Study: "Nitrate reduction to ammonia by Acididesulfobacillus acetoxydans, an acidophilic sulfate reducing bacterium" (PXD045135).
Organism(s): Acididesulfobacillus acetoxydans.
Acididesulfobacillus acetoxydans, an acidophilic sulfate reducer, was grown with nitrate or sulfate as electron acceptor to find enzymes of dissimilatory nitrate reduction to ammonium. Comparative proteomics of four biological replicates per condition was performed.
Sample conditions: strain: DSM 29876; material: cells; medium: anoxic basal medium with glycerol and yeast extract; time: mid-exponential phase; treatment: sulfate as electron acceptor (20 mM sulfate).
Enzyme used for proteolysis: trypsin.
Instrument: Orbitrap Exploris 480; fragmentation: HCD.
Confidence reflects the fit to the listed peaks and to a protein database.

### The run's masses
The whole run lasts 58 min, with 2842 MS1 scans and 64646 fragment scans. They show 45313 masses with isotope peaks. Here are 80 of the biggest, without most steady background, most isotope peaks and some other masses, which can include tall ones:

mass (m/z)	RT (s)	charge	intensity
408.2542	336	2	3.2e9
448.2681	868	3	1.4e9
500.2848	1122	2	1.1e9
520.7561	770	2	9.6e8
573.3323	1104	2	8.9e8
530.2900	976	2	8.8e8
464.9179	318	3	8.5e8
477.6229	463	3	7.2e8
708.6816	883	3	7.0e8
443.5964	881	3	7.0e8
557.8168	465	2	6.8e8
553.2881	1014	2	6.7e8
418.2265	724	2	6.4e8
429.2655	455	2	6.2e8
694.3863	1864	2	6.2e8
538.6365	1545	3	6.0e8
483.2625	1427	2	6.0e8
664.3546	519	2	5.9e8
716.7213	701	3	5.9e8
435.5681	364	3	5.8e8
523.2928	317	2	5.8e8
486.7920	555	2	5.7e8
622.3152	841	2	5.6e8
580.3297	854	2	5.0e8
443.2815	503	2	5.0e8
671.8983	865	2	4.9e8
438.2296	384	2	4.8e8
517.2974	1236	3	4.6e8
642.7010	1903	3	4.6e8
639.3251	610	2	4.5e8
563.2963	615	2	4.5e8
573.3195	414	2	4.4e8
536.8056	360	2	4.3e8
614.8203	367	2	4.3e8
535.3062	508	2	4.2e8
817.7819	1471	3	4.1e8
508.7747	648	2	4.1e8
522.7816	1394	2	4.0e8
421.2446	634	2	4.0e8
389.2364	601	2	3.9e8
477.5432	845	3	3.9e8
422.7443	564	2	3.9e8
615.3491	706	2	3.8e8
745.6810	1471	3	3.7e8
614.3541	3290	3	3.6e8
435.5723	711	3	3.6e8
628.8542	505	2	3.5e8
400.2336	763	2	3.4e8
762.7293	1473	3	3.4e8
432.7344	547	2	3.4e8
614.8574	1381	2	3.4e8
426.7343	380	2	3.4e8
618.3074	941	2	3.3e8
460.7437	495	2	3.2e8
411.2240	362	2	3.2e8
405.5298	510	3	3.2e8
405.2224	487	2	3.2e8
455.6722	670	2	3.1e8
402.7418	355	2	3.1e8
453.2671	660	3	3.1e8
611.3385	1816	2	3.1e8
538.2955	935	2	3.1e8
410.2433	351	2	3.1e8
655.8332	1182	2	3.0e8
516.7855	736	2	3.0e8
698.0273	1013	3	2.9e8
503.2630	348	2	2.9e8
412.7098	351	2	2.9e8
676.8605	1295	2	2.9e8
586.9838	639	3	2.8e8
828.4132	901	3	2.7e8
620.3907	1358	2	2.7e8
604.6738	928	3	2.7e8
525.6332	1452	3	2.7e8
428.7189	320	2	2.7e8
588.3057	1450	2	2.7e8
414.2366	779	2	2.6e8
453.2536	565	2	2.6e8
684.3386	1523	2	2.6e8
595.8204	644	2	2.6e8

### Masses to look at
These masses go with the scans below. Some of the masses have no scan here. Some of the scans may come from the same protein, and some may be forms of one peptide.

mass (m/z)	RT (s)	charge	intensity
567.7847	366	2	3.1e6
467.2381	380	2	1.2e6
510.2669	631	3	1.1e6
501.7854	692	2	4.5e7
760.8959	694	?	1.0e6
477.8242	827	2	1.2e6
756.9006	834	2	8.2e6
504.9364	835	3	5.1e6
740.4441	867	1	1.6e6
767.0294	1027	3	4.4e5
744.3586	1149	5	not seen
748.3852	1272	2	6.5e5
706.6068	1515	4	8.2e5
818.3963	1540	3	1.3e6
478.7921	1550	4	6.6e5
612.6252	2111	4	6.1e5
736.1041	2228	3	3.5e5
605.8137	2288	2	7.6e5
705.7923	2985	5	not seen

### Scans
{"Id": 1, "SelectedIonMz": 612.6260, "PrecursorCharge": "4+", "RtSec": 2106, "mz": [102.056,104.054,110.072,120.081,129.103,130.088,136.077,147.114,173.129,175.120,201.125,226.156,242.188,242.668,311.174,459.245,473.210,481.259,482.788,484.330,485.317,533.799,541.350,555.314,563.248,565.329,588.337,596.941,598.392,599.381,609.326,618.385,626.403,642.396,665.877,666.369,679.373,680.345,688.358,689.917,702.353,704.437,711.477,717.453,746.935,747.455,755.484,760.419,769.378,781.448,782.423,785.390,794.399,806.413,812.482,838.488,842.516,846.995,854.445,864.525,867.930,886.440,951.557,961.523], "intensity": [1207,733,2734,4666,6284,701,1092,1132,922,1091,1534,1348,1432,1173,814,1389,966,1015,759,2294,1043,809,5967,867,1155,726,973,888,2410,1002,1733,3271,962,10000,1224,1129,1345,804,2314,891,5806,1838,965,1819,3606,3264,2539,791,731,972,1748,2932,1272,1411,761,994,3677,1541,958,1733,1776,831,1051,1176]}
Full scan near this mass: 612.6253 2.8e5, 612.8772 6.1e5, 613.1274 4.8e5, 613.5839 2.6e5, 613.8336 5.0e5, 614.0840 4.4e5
Peptide: LKSVGILPKELAENLSITGPVLR
ID confidence: almost certain, 99%
From: NADH-quinone oxidoreductase subunit D (nuoD, A0A8S0X0P8)
Marked peaks:
102.056 Imm-E
175.120 y1
242.188 b2
242.668 y4++
484.330 y4
485.317 b5
541.350 y5
598.392 b6
642.396 y6
689.917 b13++
711.477 b7
746.935 b14++
755.484 y7
838.488 b16-NH3++
842.516 y8
846.995 b16++
Likely also present: TPKLDELEHGPWPSFVTEIKK (4+, m/z 613.58): y1 147.114, b5 555.314, y5 618.385, y6 717.453, y7 864.525, y8 951.557

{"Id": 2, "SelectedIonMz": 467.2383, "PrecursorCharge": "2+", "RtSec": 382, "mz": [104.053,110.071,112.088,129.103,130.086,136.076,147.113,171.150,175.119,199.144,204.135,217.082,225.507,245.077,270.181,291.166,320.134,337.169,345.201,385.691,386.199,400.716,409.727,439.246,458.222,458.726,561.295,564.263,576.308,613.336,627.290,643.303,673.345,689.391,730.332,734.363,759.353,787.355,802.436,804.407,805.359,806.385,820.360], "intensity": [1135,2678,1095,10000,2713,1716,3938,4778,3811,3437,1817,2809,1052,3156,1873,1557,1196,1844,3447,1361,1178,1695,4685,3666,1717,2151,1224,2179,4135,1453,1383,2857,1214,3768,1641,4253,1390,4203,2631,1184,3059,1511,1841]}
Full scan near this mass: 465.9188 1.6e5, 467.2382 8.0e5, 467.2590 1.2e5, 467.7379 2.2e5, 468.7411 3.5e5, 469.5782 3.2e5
Peptide: DEIRESGK
ID confidence: almost certain, 99%
From: NADH-quinone oxidoreductase subunit D (nuoD, A0A8S0X0P8)
Marked peaks:
112.088 Imm-R-NH3
129.103 y1-H2O
130.086 y1-NH3
147.113 y1
204.135 y2
217.082 a2
245.077 b2
291.166 y3
345.201 y6++
400.716 y7-H2O++
409.727 y7++
458.222 precursor-H2O++
458.726 precursor-NH3++
576.308 y5
643.303 b5
689.391 y6
730.332 b6
787.355 b7

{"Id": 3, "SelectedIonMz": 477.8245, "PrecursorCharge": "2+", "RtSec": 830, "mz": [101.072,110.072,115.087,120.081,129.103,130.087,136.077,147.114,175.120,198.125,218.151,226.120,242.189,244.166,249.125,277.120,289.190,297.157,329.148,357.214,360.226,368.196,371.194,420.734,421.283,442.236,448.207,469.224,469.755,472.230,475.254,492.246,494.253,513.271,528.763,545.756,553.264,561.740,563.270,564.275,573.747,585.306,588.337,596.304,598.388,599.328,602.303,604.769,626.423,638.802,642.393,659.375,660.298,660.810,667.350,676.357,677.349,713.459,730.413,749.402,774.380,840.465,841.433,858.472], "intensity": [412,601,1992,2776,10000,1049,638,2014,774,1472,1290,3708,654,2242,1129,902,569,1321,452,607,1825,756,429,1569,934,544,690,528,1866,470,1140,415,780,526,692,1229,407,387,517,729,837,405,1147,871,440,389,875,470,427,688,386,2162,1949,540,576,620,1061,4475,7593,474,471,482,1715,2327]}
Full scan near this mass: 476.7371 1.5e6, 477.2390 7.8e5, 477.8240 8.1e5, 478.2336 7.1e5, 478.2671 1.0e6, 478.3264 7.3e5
Peptide: LKSVGILPK
ID confidence: highly likely, 90%
From: NADH-quinone oxidoreductase subunit D (nuoD, A0A8S0X0P8)
Marked peaks:
129.103 y1-H2O
130.087 y1-NH3
147.114 y1
242.189 b2
244.166 y2
421.283 y8++
598.388 b6
626.423 y6
713.459 y7

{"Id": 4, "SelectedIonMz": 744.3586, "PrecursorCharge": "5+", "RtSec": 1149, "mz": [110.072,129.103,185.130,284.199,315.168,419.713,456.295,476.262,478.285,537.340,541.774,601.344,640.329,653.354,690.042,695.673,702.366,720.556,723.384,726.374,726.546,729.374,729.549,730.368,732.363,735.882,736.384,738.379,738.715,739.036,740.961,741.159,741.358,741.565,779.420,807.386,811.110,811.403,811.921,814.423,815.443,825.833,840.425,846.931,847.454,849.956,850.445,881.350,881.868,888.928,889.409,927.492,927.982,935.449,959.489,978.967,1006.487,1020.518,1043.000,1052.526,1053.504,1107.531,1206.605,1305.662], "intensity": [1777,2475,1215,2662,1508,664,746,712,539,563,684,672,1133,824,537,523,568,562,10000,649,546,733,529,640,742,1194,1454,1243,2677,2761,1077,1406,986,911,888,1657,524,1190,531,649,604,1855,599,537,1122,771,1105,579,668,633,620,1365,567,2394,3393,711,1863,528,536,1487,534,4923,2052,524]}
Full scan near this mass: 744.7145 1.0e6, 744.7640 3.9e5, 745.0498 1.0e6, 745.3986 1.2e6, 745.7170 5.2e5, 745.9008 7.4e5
Peptide: HNLLPPRENMSPAVAALKQPEAGEADHGETEHGGTG
ID confidence: about even, 60%
Could also be: something else (about even, 40%)
From: RNA polymerase sigma factor 54 interaction domain protein (DEACI_1113, A0A8S0X436), if the peptide is right
Marked peaks:
110.072 Imm-H
478.285 b4
690.042 b19+++
729.374 b13++
740.961 precursor-NH3^5
741.159 precursor-NH3^5 isotope
741.358 precursor-NH3^5 2nd isotope
741.565 precursor-NH3^5 3rd isotope
814.423 b15++
825.833 y17++
849.956 b16++
881.350 y18-NH3++

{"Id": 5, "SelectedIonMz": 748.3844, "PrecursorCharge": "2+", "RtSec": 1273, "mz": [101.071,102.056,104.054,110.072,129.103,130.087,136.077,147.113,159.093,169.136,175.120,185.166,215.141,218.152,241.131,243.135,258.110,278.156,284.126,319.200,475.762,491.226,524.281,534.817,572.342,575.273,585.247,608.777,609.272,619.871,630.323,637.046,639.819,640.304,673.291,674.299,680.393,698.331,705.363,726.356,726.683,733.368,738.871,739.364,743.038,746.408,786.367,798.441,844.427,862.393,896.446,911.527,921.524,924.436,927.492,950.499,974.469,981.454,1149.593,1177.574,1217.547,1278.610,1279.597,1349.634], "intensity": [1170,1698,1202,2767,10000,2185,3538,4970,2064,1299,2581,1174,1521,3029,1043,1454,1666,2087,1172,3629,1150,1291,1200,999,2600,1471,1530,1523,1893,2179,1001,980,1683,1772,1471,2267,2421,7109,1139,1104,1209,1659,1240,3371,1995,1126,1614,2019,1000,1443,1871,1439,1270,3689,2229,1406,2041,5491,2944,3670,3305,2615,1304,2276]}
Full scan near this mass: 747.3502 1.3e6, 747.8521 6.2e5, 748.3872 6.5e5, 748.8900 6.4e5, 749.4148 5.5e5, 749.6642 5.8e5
Peptide: [Gln->pyro-Glu]-QAMRDIPEGPVTAK
ID confidence: almost certain, 99%
From: NADH-quinone oxidoreductase subunit D (nuoD, A0A8S0X0P8)
Marked peaks:
101.071 Imm-Q
102.056 Imm-E
104.054 Imm-M
129.103 y1-H2O
130.087 y1-NH3
147.113 y1
218.152 y2
284.126 internal PEG
319.200 y3
491.226 b9++
572.342 y6
585.247 b5
639.819 b12++
698.331 b6
798.441 y8
911.527 y9
924.436 b8
981.454 b9
1177.574 b11
1278.610 b12

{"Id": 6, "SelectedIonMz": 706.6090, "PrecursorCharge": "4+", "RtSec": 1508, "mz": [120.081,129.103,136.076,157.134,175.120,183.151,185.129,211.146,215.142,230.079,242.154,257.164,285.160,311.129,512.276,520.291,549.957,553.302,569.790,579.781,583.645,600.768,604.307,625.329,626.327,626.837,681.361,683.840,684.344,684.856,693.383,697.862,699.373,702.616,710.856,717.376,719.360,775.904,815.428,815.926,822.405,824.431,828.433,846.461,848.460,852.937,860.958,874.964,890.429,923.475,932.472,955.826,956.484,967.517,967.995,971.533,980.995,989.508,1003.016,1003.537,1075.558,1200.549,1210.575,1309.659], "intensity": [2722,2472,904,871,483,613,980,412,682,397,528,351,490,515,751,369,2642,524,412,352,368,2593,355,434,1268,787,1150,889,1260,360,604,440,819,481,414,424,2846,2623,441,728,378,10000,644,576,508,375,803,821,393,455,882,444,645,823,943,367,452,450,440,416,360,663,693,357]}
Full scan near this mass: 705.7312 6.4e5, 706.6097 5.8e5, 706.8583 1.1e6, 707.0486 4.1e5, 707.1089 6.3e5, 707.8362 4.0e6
Peptide: ELKEAGAFNDTPLADLDSKDYAQRR
ID confidence: almost certain, 99%
From: Nitroreductase family (DEACI_0747, A0A8S0XV88)
Marked peaks:
120.081 Imm-F
136.076 Imm-Y
157.134 internal LA-CO
175.120 y1
183.151 internal PL-CO
185.129 internal LA
211.146 internal PL
215.142 a2
230.079 internal ND
512.276 y8++
549.957 y14+++
553.302 b5-H2O
569.790 y9++
579.781 b11-H2O++
583.645 y15+++
626.327 y10++
681.361 b7-H2O
683.840 y11++
684.344 y11++ isotope
684.856 b13-H2O++
693.383 y5
699.373 b7
710.856 y12-NH3++
719.360 y12++
775.904 y13++
815.428 y14-H2O++
815.926 y14-NH3++
824.431 y14++
828.433 b8-H2O
874.964 y15++
923.475 y16-H2O++
932.472 y16++
980.995 y17-NH3++
989.508 y17++

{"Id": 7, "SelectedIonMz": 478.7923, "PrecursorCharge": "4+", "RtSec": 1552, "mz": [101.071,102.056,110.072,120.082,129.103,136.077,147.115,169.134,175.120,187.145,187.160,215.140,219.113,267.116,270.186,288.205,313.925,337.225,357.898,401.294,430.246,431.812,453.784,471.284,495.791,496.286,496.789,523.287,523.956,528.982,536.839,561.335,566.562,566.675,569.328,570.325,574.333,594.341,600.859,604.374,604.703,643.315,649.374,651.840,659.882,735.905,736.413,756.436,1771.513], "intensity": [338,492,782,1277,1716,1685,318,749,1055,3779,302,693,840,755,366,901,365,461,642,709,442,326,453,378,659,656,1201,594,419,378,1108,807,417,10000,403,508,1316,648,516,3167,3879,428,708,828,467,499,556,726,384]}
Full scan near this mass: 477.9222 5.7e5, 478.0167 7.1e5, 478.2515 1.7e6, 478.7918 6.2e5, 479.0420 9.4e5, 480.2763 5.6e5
Peptide: TLLRLDEIRESGKILR
ID confidence: almost certain, 99%
From: NADH-quinone oxidoreductase subunit D (nuoD, A0A8S0X0P8)
Marked peaks:
102.056 Imm-E
175.120 y1
187.145 a2
215.140 b2
288.205 y2
337.225 y6++
357.898 y9+++
401.294 y3
471.284 y8-NH3++
528.982 y13+++
566.675 y14+++
600.859 y10++
604.374 y15+++
604.703 y15+++ isotope
649.374 y11-H2O++
756.436 b13++

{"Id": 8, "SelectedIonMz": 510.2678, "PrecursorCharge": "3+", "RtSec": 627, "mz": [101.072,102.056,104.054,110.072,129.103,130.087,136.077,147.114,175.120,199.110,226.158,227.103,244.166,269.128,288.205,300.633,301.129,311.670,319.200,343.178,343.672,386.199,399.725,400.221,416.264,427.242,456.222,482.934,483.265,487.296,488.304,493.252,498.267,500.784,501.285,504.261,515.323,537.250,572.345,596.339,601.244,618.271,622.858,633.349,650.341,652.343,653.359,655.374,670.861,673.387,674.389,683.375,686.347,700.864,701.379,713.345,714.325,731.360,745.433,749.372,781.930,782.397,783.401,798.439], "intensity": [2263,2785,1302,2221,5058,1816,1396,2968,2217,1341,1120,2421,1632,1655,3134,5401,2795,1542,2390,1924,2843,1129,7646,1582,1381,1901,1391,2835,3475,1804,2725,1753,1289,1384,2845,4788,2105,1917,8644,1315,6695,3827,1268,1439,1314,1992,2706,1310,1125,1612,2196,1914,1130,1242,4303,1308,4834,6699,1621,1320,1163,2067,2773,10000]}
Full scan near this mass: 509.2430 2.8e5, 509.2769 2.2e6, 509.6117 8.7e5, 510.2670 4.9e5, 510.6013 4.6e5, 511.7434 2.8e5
Relative to scan 5, the neutral mass is about 33.03 Da heavier. Shared peaks include that scan's y1, y3, y6 and y8. Shifted by that mass: that scan's b5 to 618.271, b6 to 731.360.
Peptide: QAM[Oxidation]RDIPEGPVTAK
ID confidence: almost certain, 99%
From: NADH-quinone oxidoreductase subunit D (nuoD, A0A8S0X0P8)
Marked peaks:
101.072 a1
102.056 Imm-E
104.054 Imm-M
129.103 y1-H2O
130.087 y1-NH3
147.114 y1
199.110 internal PE-CO
227.103 internal PE
300.633 b5-H2O++
301.129 b5-NH3++
319.200 y3
399.725 y8++
504.261 precursor-H2O+++
515.323 y5
572.345 y6
601.244 b5-NH3
618.271 b5
683.375 y7-H2O
700.864 y13++
713.345 b6-H2O
714.325 b6-NH3
731.360 b6
798.439 y8

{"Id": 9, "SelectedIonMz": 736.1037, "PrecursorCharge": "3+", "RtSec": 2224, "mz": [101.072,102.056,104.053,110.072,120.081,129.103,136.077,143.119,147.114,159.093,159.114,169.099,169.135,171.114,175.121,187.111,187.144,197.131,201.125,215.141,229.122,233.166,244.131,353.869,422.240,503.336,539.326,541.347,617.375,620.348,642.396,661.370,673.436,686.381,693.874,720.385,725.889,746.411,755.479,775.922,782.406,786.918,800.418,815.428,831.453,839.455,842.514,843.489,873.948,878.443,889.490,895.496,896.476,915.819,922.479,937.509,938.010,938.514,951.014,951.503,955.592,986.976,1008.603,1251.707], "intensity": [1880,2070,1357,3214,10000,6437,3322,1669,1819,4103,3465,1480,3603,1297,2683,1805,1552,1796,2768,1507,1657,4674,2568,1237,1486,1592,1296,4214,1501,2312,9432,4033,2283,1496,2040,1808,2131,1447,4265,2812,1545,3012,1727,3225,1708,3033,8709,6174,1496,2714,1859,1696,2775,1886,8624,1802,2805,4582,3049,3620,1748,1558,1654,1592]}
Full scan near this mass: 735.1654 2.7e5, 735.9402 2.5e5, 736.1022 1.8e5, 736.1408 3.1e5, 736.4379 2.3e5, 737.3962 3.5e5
Compared with scan 1, the neutral mass is about 241.19 Da lighter. Shared peaks include that scan's y1, y5, y6, y7 and y8. Moved by the same mass: scan 1's b5 to 244.131 (b3 here).
Peptide: SVGILPKELAENLSITGPVLR
ID confidence: highly likely, 90%
From: NADH-quinone oxidoreductase subunit D (nuoD, A0A8S0X0P8)
Marked peaks:
102.056 Imm-E
159.114 a2
169.099 b2-H2O
175.121 y1
187.111 b2
244.131 b3
541.347 y5
642.396 y6
755.479 y7
842.514 y8
955.592 y9
1008.603 b10
1251.707 b12

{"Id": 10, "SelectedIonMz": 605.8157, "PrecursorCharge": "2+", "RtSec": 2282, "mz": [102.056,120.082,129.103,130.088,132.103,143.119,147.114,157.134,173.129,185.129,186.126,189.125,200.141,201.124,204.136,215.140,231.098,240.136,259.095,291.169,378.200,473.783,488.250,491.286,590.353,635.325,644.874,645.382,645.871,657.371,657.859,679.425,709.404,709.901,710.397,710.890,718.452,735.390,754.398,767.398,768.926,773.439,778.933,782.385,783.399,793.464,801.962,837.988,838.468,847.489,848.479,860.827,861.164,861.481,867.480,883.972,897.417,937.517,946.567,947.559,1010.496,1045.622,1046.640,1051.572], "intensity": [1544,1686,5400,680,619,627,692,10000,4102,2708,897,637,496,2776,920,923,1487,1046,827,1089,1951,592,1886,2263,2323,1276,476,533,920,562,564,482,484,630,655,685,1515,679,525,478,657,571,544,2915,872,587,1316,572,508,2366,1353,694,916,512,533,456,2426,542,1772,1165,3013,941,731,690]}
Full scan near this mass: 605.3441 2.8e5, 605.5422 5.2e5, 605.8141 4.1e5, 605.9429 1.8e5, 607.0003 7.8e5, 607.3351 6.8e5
Peptide: SILDFFPESR
ID confidence: almost certain, 99%
From: RNA polymerase sigma factor 54 interaction domain protein (DEACI_1113, A0A8S0X436)
Marked peaks:
102.056 Imm-E
120.082 Imm-F
173.129 a2
201.124 b2
488.250 y4
635.325 y5
782.385 y6
897.417 y7
1010.496 y8
Likely also present: ALEEPLRQIANNAGKEGSVVVEKVLSSGK (5+, m/z 605.34): y1 147.114, b2 185.129, y2 204.136, y3 291.169, y4 378.200, y5 491.286, y6 590.353, y7 718.452, y8 847.489, b8 937.517, y9 946.567

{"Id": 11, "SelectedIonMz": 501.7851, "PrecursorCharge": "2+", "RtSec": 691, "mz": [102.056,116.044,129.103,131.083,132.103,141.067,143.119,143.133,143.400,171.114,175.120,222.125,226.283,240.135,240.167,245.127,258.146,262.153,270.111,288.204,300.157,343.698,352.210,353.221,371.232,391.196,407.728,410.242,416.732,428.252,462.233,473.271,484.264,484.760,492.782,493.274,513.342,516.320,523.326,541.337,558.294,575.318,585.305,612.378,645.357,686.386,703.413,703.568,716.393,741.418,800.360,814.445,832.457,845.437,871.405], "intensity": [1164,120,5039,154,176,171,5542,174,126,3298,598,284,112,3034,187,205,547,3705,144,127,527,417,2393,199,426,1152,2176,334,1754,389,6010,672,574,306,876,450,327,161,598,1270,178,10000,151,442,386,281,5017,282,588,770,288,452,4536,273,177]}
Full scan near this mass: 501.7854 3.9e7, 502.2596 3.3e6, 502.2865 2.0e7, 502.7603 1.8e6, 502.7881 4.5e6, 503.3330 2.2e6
Peptide: GLEKLAESR
ID confidence: almost certain, 99%
From: NADH-quinone oxidoreductase subunit D (nuoD, A0A8S0X0P8)
Marked peaks:
102.056 Imm-E
143.119 a2
171.114 b2
175.120 y1
240.135 internal EK-H2O
245.127 y2-NH3
258.146 internal EK
262.153 y2
300.157 b3
343.698 y6-NH3++
352.210 y6++
353.221 internal LEK-H2O
371.232 internal LEK
391.196 y3
407.728 y7-H2O++
410.242 b4-H2O
416.732 y7++
428.252 b4
462.233 y4
473.271 y8++
492.782 precursor-H2O++
493.274 precursor-NH3++
513.342 a5
523.326 b5-H2O
541.337 b5
558.294 y5-NH3
575.318 y5
612.378 b6
686.386 y6-NH3
703.413 y6
741.418 b7
814.445 y7-H2O
832.457 y7
Likely also present: GTEAEEVIR (2+, m/z 502.26): y2 288.204, y4 516.320, y5 645.357, y6 716.393, y7 845.437

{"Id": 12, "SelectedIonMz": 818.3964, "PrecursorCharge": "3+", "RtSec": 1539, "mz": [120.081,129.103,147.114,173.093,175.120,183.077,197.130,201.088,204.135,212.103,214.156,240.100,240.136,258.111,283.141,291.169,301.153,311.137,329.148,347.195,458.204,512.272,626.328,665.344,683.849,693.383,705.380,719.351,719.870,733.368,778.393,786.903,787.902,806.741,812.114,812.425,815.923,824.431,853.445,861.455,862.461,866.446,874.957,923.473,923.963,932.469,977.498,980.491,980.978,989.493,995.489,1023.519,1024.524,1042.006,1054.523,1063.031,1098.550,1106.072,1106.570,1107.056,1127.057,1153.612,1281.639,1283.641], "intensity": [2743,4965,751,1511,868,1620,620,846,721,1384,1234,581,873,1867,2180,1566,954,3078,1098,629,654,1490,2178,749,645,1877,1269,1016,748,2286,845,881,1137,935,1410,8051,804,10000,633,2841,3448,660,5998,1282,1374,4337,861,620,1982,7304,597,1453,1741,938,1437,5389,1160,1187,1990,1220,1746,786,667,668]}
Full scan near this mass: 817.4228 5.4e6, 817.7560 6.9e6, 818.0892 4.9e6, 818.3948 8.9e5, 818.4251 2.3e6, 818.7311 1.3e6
Against scan 6, this peptide measures about 370.24 Da lighter. The peaks in common include that scan's y5, y8++, y10++, y11++, y14++, y15++, y16++ and y17++.
Peptide: EAGAFNDTPLADLDSKDYAQRR
ID confidence: almost certain, 99%
From: Nitroreductase family (DEACI_0747, A0A8S0XV88)
Marked peaks:
120.081 Imm-F
173.093 a2
175.120 y1
183.077 b2-H2O
201.088 b2
240.100 b3-H2O
258.111 b3
301.153 a4
311.137 b4-H2O
329.148 b4
347.195 y5++
458.204 b5-H2O
512.272 y8++
626.328 y10++
683.849 y11++
693.383 y5
815.923 y14-NH3++
824.431 y14++
866.446 y15-NH3++
874.957 y15++
923.473 y16-H2O++
923.963 y16-NH3++
932.469 y16++
980.491 y17-H2O++
980.978 y17-NH3++
989.493 y17++
1063.031 y18++
1098.550 y19++
1127.057 y20++

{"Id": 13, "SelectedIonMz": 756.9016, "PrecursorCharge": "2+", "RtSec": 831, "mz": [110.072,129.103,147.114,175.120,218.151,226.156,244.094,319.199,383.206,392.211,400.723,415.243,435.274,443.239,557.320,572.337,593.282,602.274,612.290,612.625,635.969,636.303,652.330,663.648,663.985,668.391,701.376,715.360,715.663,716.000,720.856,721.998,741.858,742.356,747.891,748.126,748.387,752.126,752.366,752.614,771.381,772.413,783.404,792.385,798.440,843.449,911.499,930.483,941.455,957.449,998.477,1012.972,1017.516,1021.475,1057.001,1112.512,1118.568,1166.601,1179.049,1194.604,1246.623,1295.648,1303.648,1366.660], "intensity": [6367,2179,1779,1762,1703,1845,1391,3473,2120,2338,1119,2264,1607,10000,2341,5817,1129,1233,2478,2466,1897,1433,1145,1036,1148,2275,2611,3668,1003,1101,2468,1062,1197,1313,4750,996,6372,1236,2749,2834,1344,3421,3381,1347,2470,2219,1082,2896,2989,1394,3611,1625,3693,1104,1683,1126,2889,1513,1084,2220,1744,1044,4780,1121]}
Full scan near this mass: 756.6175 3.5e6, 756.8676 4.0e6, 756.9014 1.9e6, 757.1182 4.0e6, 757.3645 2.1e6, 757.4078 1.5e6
Compared with scan 8, this peptide measures about 15.99 Da lighter. The peaks in common include scan 8's y1, y3, y6 and y8. Moved by the same mass: scan 8's b5 to 602.274, b6 to 715.360.
Peptide: QAMRDIPEGPVTAK
ID confidence: almost certain, 99%
From: NADH-quinone oxidoreductase subunit D (nuoD, A0A8S0X0P8)
Marked peaks:
129.103 y1-H2O
147.114 y1
218.151 y2
319.199 y3
572.337 y6
602.274 b5
715.360 b6
747.891 precursor-H2O++
748.387 precursor-NH3++
798.440 y8
941.455 b8
998.477 b9
1166.601 a11
1194.604 b11
1295.648 b12
Likely also present: RAGSAPKDQAQDQETHGGATSSAAEHFLR (4+, m/z 756.61): y1 175.120, y3 435.274, b5 443.239, b7 668.391, y5 701.376, y6 772.413, y7 843.449, y8 930.483, y9 1017.516, y10 1118.568, y12 1246.623, y13 1303.648

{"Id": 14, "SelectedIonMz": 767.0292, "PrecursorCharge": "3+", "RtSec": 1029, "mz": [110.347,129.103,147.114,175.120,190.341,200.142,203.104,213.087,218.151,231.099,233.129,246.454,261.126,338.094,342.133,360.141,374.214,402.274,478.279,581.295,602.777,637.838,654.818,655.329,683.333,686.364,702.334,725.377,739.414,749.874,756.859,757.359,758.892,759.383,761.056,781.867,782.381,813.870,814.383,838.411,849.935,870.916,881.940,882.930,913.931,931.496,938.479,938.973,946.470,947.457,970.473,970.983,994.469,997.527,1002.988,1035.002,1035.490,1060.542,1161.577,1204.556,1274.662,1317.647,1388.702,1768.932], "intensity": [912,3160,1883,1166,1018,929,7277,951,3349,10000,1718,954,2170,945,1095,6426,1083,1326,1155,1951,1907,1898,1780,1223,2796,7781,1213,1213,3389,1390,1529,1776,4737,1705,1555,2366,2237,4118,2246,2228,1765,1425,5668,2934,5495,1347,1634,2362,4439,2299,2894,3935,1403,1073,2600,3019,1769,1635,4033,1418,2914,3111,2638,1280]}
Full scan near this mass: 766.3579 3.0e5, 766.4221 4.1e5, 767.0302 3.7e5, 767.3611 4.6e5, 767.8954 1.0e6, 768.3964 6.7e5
Peptide: TEELSLNM[Oxidation]GPQHPSM[Oxidation]HGVFR
ID confidence: almost certain, 99%
From: NADH-quinone oxidoreductase subunit D (nuoD, A0A8S0X0P8)
Marked peaks:
175.120 y1
203.104 a2
213.087 b2-H2O
231.099 b2
342.133 b3-H2O
360.141 b3
478.279 y4
654.818 y11++
655.329 b6-H2O
683.333 y12++
756.859 y13++
757.359 y13++ isotope
813.870 y14++
913.931 y16++
938.479 y17-CH4SO++
938.973 y17-CH4SO++ isotope
946.470 y8
970.473 y17++
970.983 y17++ isotope
1035.002 y18++
Likely also present: YPLTEEERDAIAK (2+, m/z 767.90): y1 147.114, y2 218.151, b2 261.126, y4 402.274, y8 931.496, y10 1161.577, b10 1204.556, y11 1274.662, b11 1317.647

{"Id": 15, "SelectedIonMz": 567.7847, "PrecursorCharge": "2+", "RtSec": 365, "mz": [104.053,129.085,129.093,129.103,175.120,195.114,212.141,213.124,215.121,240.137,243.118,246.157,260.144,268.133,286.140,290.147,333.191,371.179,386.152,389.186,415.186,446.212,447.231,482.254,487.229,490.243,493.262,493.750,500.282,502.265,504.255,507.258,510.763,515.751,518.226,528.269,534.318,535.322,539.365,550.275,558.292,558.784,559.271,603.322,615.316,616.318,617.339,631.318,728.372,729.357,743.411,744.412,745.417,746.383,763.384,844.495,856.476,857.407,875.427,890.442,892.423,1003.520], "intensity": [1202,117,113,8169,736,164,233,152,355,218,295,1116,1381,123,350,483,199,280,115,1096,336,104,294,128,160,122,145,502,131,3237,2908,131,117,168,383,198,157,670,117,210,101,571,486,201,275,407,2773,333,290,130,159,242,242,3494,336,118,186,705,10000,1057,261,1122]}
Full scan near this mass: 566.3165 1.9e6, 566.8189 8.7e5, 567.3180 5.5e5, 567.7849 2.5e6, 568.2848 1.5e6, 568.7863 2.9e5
Peptide: MKEELGNGTR
ID confidence: almost certain, 99%
From: Type III pantothenate kinase (coaX, A0A8S0WLA8)
Marked peaks:
104.053 Imm-M
175.120 y1
243.118 b2-NH3
260.144 b2
333.191 y3
371.179 b3-H2O
389.186 b3
447.231 y4
487.229 y5-NH3
493.262 y9-H2O++
493.750 y9-NH3++
502.265 y9++
504.255 y5
518.226 b4
558.784 precursor-H2O++
559.271 precursor-NH3++
603.322 a5
617.339 y6
631.318 b5
728.372 y7-H2O
729.357 y7-NH3
746.383 y7
857.407 y8-H2O
875.427 y8
1003.520 y9

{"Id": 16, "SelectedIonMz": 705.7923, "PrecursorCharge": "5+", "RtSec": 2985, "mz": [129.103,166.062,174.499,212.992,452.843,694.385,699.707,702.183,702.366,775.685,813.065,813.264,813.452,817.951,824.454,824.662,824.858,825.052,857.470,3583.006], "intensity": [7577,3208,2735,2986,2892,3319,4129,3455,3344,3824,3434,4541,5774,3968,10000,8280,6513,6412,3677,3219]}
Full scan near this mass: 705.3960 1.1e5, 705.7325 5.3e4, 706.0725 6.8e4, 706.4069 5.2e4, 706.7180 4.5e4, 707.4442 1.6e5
Peptide: not identified

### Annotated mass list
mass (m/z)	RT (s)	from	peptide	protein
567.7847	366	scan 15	MKEELGNGTR	coaX
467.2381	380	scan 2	DEIRESGK	nuoD
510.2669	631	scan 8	QAM[Oxidation]RDIPEGPVTAK	nuoD
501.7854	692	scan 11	GLEKLAESR	nuoD
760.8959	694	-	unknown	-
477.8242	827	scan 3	LKSVGILPK	nuoD
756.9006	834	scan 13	QAMRDIPEGPVTAK	nuoD
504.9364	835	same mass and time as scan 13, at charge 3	QAMRDIPEGPVTAK	nuoD
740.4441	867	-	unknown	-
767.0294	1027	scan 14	TEELSLNM[Oxidation]GPQHPSM[Oxidation]HGVFR	nuoD
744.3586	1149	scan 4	HNLLPPRENMSPAVAALKQPEAGEADHGETEHGGTG (uncertain)	RNA polymerase sigma factor 54 interaction domain protein (A0A8S0X436), if the peptide is right
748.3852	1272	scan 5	[Gln->pyro-Glu]-QAMRDIPEGPVTAK	nuoD
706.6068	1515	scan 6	ELKEAGAFNDTPLADLDSKDYAQRR	Nitroreductase family (A0A8S0XV88)
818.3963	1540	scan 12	EAGAFNDTPLADLDSKDYAQRR	Nitroreductase family (A0A8S0XV88)
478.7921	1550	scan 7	TLLRLDEIRESGKILR	nuoD
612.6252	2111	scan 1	LKSVGILPKELAENLSITGPVLR	nuoD
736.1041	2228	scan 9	SVGILPKELAENLSITGPVLR	nuoD
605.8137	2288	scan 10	SILDFFPESR	RNA polymerase sigma factor 54 interaction domain protein (A0A8S0X436)
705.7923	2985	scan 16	unknown	-

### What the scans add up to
- Scans 1, 2, 3, 5, 7, 8, 9, 11, 13 and 14: 8 peptides of NADH-quinone oxidoreductase subunit D (nuoD, A0A8S0X0P8). These scans cover residues 6-25, 48-56, 201-223 and 259-288 of its 367 residues.
- Scans 6 and 12: 2 peptides of Nitroreductase family (DEACI_0747, A0A8S0XV88). These scans cover residues 93-117 of its 202 residues.